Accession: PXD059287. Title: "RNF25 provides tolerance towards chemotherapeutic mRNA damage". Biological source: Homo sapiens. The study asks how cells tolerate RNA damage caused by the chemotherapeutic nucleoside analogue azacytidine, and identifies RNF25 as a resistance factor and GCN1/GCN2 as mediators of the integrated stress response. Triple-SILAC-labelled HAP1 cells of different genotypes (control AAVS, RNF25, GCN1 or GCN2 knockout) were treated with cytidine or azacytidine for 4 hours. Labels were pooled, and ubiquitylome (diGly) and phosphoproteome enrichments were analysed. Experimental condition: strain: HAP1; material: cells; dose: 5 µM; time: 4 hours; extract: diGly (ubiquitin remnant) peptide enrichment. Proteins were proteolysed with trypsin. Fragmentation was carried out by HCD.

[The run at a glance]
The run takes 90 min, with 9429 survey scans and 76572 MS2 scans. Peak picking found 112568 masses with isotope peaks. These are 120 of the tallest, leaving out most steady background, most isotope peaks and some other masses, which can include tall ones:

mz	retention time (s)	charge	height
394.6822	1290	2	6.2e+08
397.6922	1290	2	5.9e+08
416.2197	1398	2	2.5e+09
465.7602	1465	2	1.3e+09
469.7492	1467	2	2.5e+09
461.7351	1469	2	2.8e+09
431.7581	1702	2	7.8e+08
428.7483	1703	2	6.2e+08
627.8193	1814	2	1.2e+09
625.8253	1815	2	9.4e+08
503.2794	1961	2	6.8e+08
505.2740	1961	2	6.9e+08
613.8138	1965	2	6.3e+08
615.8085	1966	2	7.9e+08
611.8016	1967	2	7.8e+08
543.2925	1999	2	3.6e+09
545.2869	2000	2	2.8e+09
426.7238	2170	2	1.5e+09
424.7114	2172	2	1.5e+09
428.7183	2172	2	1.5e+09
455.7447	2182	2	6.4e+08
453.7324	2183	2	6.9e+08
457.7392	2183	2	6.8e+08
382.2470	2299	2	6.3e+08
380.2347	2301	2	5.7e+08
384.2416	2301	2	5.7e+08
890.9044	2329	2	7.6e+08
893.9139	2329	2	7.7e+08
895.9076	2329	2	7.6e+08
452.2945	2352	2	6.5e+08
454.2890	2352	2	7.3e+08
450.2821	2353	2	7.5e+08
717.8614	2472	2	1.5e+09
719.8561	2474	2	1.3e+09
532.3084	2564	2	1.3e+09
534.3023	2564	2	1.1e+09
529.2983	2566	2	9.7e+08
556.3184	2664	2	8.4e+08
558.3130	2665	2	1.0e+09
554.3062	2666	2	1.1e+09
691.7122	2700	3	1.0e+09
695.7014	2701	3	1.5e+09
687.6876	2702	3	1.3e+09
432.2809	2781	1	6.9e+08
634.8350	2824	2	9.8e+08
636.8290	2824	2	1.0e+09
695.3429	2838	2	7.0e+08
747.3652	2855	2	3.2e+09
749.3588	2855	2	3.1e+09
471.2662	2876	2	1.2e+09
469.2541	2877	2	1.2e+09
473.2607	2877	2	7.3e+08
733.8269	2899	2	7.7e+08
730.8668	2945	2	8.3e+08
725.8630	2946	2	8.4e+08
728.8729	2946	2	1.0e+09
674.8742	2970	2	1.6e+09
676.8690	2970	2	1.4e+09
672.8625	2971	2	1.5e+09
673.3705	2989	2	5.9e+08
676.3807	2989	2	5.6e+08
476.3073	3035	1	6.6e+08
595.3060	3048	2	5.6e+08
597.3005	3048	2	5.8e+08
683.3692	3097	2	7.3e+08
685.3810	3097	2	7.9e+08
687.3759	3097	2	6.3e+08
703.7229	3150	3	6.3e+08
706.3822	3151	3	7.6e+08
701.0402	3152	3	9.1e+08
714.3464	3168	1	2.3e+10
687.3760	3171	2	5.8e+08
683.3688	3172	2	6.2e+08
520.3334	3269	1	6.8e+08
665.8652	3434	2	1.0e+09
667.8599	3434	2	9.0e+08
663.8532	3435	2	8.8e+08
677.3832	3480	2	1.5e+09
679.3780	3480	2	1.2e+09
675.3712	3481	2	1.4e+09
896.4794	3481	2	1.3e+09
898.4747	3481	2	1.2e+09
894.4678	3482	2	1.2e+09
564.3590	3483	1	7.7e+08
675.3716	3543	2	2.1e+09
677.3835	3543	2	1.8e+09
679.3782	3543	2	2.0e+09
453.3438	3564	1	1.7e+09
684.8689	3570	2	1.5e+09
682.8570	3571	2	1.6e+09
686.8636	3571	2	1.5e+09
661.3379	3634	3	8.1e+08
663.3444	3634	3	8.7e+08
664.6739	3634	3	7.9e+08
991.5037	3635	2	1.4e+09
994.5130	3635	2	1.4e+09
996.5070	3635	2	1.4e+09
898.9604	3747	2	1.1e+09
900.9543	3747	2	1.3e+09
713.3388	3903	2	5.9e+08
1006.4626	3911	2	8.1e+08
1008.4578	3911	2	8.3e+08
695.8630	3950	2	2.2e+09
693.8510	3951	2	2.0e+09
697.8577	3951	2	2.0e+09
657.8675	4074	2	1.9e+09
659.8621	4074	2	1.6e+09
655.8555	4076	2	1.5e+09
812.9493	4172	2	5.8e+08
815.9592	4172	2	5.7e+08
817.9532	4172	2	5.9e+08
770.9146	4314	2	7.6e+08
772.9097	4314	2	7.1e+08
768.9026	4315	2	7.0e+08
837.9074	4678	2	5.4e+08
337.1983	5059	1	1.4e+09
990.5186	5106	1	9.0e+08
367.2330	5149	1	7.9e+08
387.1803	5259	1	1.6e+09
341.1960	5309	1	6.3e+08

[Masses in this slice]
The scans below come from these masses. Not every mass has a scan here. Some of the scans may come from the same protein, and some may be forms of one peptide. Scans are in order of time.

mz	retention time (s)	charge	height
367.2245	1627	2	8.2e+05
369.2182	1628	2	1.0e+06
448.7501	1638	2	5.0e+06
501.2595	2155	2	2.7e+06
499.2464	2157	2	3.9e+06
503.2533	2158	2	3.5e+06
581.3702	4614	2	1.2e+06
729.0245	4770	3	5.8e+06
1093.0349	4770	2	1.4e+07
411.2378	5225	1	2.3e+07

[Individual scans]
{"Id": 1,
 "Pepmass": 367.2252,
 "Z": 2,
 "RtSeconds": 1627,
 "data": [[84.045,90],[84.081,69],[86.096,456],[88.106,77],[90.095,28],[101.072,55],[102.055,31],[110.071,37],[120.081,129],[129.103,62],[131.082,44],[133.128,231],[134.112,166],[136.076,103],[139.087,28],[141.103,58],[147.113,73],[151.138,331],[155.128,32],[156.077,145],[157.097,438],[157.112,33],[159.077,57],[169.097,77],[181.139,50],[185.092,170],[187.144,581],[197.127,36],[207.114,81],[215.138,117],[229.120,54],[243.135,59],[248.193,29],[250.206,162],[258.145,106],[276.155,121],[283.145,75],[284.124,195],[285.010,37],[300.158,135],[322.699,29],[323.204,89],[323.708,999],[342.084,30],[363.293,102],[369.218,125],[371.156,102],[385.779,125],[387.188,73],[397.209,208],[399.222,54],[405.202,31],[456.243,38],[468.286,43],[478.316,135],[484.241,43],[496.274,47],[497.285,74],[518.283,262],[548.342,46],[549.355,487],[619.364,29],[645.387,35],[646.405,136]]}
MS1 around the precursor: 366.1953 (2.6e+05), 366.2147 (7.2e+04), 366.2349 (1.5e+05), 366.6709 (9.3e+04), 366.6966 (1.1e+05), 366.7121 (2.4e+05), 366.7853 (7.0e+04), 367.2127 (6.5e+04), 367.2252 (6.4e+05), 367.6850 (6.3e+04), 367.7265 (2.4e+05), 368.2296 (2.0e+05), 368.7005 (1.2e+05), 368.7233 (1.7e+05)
Ion assignments: 86.096 is Imm-L/I, 133.128 is y1-18, 134.112 is y1-17, 141.103 is internal PA-28, 151.138 is y1, 157.097 is a2, 169.097 is internal PA, 185.092 is b2, 229.120 is internal DI, 250.206 is y2, 284.124 is internal PAD, 300.158 is internal ADI, 323.708 is y6^2, 363.293 is y3, 371.156 is b4, 397.209 is internal PADI, 399.222 is internal ADIV, 456.243 is a5, 478.316 is y4, 484.241 is b5, 496.274 is internal PADIV, 549.355 is y5, 646.405 is y6
Putative IDs:
#1 SPADIVK[Label:2H(4)], probability 0.99

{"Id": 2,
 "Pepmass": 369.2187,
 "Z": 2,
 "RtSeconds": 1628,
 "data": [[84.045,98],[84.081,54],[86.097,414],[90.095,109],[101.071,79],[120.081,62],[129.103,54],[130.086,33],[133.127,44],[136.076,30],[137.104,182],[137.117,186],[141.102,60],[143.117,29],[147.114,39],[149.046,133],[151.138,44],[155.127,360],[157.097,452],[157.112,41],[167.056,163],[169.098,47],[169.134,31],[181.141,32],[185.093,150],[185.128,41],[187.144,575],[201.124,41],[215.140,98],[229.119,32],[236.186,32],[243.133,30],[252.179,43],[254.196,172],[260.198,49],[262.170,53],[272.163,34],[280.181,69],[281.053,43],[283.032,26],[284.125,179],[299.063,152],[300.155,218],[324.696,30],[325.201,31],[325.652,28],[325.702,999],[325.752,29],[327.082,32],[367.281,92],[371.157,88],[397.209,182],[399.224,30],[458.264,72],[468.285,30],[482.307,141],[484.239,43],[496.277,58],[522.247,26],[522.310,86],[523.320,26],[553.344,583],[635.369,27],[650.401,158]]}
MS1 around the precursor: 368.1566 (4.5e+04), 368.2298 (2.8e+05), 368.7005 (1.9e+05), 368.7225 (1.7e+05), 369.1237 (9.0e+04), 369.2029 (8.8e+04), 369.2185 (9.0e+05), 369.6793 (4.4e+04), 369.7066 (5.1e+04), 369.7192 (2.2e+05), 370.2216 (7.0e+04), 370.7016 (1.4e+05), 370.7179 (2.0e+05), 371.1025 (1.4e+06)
Compared with scan 1, this peptide measures about 3.99 Da heavier. Shared peaks include scan 1's b2, b4 and b5. Shifted by that mass: that scan's y1 to 155.127, y2 to 254.196, y3 to 367.281, y4 to 482.307, y5 to 553.344.
Ion assignments: 86.097 is Imm-L/I, 137.117 is y1-18, 141.102 is internal PA-28, 155.127 is y1, 157.097 is a2, 169.098 is internal PA, 185.093 is b2, 201.124 is internal DI-28, 229.119 is internal DI, 236.186 is y2-18, 254.196 is y2, 284.125 is internal PAD, 300.155 is internal ADI, 325.702 is y6^2, 367.281 is y3, 371.157 is b4, 397.209 is internal PADI, 399.224 is internal ADIV, 482.307 is y4, 484.239 is b5, 496.277 is internal PADIV, 553.344 is y5, 650.401 is y6
Putative IDs:
#1 SPADIVK[Label:13C(6)15N(2)], probability 0.99

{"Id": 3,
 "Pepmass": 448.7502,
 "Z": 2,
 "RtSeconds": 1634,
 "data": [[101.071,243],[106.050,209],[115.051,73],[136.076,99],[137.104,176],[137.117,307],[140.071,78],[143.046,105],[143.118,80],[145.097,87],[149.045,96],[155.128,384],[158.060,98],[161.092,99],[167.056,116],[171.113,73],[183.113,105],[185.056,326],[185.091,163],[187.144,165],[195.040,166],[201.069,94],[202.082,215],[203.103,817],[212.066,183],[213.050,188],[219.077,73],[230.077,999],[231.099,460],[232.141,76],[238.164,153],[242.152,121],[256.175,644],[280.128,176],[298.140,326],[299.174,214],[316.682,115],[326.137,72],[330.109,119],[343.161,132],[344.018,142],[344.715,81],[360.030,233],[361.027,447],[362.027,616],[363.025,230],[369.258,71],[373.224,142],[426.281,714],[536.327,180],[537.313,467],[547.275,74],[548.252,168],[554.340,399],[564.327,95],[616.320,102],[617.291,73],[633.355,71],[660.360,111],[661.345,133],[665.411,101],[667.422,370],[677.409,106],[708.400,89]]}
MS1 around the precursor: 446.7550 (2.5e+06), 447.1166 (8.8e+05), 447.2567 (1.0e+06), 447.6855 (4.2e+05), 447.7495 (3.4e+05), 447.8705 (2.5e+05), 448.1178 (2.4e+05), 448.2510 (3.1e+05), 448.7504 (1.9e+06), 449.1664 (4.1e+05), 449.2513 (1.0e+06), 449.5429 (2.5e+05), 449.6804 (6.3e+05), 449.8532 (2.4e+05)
Ion assignments: no ion series assigned
Putative IDs: unassigned

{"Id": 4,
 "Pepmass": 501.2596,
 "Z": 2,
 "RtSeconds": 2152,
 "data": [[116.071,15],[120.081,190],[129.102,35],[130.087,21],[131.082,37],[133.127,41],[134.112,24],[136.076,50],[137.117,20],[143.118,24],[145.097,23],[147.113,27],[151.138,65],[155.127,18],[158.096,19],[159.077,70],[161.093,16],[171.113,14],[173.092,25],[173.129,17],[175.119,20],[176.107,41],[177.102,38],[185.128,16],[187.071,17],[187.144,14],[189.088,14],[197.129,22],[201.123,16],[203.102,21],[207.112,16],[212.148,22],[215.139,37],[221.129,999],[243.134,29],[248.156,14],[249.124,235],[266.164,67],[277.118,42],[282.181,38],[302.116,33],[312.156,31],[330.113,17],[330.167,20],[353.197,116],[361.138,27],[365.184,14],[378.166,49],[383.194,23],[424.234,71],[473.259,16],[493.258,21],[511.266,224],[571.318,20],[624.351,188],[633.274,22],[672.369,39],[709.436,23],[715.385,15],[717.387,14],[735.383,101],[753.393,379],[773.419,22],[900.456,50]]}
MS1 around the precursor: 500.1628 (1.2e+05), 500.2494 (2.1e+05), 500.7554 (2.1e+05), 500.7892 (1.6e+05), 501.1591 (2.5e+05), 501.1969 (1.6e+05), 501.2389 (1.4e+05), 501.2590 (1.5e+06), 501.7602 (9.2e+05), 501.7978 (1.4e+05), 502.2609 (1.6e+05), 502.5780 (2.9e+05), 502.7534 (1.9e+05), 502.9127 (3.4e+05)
Ion assignments: 120.081 is Imm-F, 131.082 is internal SA-28, 133.127 is y1-18, 134.112 is y1-17, 151.138 is y1, 159.077 is internal SA, 173.129 is internal IS-28, 201.123 is internal IS, 215.139 is internal EI-28, 221.129 is a2, 243.134 is internal EI, 248.156 is y2-18, 249.124 is b2, 266.164 is y2, 277.118 is internal FE, 312.156 is internal EIS-18, 330.167 is internal EIS, 353.197 is y3, 361.138 is internal SASD, 378.166 is b3, 424.234 is y4, 493.258 is y5-18, 511.266 is y5, 624.351 is y6, 735.383 is y7-18, 753.393 is y7, 900.456 is y8
Putative IDs:
#1 TFEISASDK[Label:2H(4)], probability 0.99

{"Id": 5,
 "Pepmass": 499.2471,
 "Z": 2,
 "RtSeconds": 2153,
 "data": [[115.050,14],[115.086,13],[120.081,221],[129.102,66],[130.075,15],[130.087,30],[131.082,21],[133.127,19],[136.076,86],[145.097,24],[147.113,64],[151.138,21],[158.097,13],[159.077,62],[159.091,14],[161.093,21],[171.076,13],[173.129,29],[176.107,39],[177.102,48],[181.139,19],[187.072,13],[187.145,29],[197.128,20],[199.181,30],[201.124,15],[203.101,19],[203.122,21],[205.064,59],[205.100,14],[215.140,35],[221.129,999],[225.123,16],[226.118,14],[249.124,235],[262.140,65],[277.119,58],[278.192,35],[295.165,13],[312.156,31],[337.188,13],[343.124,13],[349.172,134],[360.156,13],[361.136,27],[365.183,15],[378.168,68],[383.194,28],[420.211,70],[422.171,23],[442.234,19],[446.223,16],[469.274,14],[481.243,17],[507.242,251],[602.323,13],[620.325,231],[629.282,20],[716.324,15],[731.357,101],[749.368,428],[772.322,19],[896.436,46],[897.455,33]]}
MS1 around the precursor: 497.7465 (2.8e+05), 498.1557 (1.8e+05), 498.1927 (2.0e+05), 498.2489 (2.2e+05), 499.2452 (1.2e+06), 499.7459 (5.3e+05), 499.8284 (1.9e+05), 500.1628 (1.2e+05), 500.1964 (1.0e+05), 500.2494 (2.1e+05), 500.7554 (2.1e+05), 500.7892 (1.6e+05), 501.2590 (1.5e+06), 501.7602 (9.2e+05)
Compared with scan 4, this peptide measures about 4.02 Da lighter. Shared peaks include scan 4's b2 and b3. Shifted by that mass: that scan's y1 to 147.113, y2 to 262.140, y3 to 349.172, y4 to 420.211, y5 to 507.242.
Ion assignments: 120.081 is Imm-F, 129.102 is y1-18, 130.087 is y1-17, 131.082 is internal SA-28, 147.113 is y1, 159.077 is internal SA, 173.129 is internal IS-28, 201.124 is internal IS, 221.129 is a2, 249.124 is b2, 262.140 is y2, 277.119 is internal FE, 349.172 is y3, 360.156 is b3-18, 361.136 is internal SASD, 378.168 is b3, 420.211 is y4, 507.242 is y5, 620.325 is y6, 731.357 is y7-18, 749.368 is y7, 896.436 is y8
Putative IDs:
#1 TFEISASDK, probability 0.99

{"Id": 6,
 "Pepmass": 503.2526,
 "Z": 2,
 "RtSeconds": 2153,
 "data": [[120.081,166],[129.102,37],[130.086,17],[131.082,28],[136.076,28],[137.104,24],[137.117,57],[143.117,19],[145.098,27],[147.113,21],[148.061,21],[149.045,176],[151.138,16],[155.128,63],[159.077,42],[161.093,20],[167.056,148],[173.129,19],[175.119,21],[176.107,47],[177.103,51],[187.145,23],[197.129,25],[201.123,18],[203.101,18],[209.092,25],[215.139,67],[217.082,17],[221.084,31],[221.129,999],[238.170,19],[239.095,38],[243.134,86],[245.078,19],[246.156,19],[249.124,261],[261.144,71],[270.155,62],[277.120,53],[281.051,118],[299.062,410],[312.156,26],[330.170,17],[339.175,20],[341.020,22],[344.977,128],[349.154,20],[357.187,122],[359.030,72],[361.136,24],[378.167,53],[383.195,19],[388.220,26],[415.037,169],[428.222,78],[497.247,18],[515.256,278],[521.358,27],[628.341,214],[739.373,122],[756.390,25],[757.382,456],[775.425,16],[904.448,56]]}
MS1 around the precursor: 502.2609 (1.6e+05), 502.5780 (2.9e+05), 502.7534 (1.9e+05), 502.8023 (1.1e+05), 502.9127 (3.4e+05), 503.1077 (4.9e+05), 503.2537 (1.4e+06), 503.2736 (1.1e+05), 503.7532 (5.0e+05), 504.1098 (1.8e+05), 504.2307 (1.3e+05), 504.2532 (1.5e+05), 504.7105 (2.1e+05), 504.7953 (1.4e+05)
Against scan 5, the neutral mass is about 8.01 Da heavier. Recurring here: scan 5's b2 and b3. Moved by the same mass: that scan's y1 to 155.128, y2 to 270.155, y3 to 357.187, y4 to 428.222, y5 to 515.256.
Ion assignments: 120.081 is Imm-F, 131.082 is internal SA-28, 137.117 is y1-18, 155.128 is y1, 159.077 is internal SA, 173.129 is internal IS-28, 201.123 is internal IS, 215.139 is internal EI-28, 221.129 is a2, 243.134 is internal EI, 249.124 is b2, 270.155 is y2, 277.120 is internal FE, 339.175 is y3-18, 357.187 is y3, 361.136 is internal SASD, 378.167 is b3, 428.222 is y4, 497.247 is y5-18, 515.256 is y5, 628.341 is y6, 739.373 is y7-18, 757.382 is y7, 904.448 is y8
Putative IDs:
#1 TFEISASDK[Label:13C(6)15N(2)], probability 0.99

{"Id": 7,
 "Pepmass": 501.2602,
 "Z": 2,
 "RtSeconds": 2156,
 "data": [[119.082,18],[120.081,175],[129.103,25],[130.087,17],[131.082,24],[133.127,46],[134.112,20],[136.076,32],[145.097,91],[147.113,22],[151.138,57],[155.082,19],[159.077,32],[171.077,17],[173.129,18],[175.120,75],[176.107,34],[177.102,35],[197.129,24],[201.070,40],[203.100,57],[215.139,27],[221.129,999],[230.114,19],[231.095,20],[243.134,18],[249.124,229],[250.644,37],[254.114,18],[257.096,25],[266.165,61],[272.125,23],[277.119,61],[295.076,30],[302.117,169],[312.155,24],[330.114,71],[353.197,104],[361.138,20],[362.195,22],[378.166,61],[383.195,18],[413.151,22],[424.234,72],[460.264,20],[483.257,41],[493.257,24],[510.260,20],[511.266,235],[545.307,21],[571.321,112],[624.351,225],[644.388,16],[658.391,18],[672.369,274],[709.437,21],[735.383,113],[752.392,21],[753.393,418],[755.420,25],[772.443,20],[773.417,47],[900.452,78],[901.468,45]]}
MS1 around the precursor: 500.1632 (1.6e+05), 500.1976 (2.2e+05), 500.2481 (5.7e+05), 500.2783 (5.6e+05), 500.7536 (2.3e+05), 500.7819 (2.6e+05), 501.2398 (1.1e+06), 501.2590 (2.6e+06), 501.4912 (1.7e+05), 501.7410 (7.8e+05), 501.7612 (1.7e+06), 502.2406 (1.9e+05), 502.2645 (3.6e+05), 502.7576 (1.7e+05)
The same precursor as scan 4 and at about the same time. The peaks in common include that scan's b3, y1, y2, y3, y4, y5, y6 and y7.
Ion assignments: 120.081 is Imm-F, 131.082 is internal SA-28, 133.127 is y1-18, 134.112 is y1-17, 151.138 is y1, 159.077 is internal SA, 215.139 is internal EI-28, 221.129 is a2, 243.134 is internal EI, 249.124 is b2, 266.165 is y2, 277.119 is internal FE, 353.197 is y3, 361.138 is internal SASD, 378.166 is b3, 424.234 is y4, 493.257 is y5-18, 511.266 is y5, 624.351 is y6, 735.383 is y7-18, 753.393 is y7
Putative IDs:
#1 TFEISASDK[Label:2H(4)], probability 0.99

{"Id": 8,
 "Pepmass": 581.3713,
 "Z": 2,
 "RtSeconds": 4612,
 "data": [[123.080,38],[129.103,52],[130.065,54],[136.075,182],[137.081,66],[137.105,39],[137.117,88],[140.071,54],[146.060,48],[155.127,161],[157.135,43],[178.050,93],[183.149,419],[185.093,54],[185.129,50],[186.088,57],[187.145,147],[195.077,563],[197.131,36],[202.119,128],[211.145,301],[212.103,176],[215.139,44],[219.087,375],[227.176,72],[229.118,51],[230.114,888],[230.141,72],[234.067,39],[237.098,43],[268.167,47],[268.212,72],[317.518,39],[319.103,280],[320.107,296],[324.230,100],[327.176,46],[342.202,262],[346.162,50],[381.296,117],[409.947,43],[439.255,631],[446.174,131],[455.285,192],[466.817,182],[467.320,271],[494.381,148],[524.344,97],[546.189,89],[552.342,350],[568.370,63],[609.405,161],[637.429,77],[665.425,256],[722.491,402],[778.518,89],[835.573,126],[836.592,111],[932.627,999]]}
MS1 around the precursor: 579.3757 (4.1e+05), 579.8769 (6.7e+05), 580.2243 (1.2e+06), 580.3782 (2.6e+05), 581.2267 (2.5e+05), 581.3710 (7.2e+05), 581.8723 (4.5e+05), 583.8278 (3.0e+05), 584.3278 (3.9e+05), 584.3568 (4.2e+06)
Ion assignments: 137.117 is y1-18, 155.127 is y1, 202.119 is a2, 212.103 is b2-18, 230.114 is b2, 268.212 is y2, 324.230 is internal PIL, 342.202 is internal ILD, 381.296 is y3, 439.255 is internal PILD, 455.285 is internal ILDI, 466.817 is y8^2, 494.381 is y4, 552.342 is internal PILDI, 609.405 is y5, 665.425 is internal PILDIL, 722.491 is y6, 835.573 is y7, 932.627 is y8
Putative IDs:
#1 TQPILDILLK[Label:13C(6)15N(2)], probability 0.99

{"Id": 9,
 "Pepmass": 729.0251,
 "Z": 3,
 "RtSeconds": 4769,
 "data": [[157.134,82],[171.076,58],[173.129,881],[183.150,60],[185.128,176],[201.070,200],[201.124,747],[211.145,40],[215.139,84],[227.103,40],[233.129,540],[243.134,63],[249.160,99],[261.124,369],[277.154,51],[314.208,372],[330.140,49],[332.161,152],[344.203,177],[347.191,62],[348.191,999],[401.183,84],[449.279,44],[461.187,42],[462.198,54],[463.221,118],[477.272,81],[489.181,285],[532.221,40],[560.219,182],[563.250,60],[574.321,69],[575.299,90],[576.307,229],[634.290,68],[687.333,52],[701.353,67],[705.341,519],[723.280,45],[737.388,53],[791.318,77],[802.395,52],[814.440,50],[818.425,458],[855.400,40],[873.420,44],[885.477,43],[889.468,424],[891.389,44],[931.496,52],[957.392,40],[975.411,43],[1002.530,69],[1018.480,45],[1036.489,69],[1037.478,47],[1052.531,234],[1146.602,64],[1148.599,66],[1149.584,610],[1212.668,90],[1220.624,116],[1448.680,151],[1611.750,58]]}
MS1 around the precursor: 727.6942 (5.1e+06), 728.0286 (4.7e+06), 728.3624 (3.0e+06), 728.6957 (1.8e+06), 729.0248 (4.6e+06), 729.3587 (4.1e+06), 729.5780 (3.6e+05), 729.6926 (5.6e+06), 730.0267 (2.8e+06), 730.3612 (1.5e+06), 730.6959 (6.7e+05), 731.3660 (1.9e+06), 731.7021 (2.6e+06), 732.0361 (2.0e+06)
Ion assignments: 173.129 is a2, 185.128 is y1, 201.124 is b2, 215.139 is internal LE-28, 233.129 is internal YP-28, 243.134 is internal LE, 249.160 is internal LY-28, 261.124 is internal YP, 277.154 is internal LY, 314.208 is b3, 332.161 is internal APY, 348.191 is y2, 449.279 is a4, 463.221 is y3, 477.272 is b4, 489.181 is internal PYC[+125.0477], 560.219 is internal PYC[+125.0477]A, 574.321 is b5, 575.299 is y9^2, 576.307 is y4, 687.333 is y5-18, 705.341 is y5, 737.388 is b6, 818.425 is y6, 889.468 is y7, 1018.480 is b8-18, 1036.489 is b8, 1052.531 is y8, 1149.584 is y9, 1220.624 is y10, 1448.680 is y11, 1611.750 is y12
Putative IDs:
#1 TVLYPYC[+125.0477]APYALELDYR[+10.0083], probability 0.90

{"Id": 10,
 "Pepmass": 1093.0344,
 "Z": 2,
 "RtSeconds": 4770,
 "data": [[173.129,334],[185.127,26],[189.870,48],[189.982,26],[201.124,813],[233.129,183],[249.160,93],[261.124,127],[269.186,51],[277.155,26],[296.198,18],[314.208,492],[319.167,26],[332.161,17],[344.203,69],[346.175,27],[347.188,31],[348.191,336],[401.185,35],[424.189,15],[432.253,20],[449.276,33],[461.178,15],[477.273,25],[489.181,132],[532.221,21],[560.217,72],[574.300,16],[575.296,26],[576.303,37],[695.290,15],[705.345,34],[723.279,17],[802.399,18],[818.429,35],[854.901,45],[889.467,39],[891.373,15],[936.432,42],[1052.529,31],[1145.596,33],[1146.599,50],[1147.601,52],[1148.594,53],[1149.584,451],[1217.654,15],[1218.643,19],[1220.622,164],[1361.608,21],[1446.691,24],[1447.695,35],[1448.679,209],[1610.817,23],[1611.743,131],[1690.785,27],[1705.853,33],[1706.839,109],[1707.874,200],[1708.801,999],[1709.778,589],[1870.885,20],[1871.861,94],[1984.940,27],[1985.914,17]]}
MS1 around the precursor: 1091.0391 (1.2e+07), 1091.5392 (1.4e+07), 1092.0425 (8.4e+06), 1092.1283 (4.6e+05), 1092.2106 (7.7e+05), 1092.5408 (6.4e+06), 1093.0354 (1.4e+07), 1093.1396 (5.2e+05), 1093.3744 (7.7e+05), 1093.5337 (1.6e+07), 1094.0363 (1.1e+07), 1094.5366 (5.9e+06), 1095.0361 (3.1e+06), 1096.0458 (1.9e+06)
The same neutral mass as scan 9, in a different charge state and at about the same time. The peaks in common include scan 9's y6, y7, y8, y9, y9^2, y10, y11 and y12.
Ion assignments: 173.129 is a2, 185.127 is y1, 201.124 is b2, 233.129 is internal YP-28, 249.160 is internal LY-28, 261.124 is internal YP, 277.155 is internal LY, 296.198 is b3-18, 314.208 is b3, 332.161 is internal APY, 348.191 is y2, 424.189 is internal YPY, 449.276 is a4, 477.273 is b4, 489.181 is internal PYC[+125.0477], 560.217 is internal PYC[+125.0477]A, 575.296 is y9^2, 576.303 is y4, 705.345 is y5, 818.429 is y6, 854.901 is y13^2, 889.467 is y7, 936.432 is y14^2, 1052.529 is y8, 1149.584 is y9, 1220.622 is y10, 1448.679 is y11, 1611.743 is y12, 1690.785 is y13-18, 1708.801 is y13, 1871.861 is y14, 1984.940 is y15
Putative IDs:
#1 TVLYPYC[+125.0477]APYALELDYR[+10.0083], probability 0.90

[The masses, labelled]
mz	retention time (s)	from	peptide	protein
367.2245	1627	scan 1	SPADIVK[Label:2H(4)]	CAB39
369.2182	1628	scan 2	SPADIVK[Label:13C(6)15N(2)]	CAB39
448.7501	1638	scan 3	unknown	-
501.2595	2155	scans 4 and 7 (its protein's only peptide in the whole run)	TFEISASDK[Label:2H(4)]	SWAP70 (rests on one peptide)
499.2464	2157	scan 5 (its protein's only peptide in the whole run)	TFEISASDK	SWAP70 (rests on one peptide)
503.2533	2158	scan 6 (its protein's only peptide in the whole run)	TFEISASDK[Label:13C(6)15N(2)]	SWAP70 (rests on one peptide)
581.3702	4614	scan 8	TQPILDILLK[Label:13C(6)15N(2)]	CAB39
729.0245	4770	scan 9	TVLYPYC[+125.0477]APYALELDYR[+10.0083]	PDE12
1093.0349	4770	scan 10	TVLYPYC[+125.0477]APYALELDYR[+10.0083]	PDE12
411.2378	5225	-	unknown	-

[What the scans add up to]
- Scans 1, 2 and 8: 2 peptides of Calcium-binding protein 39 (CAB39, Q9Y376). These scans cover residues 11-17 and 288-297 of its 341 residues.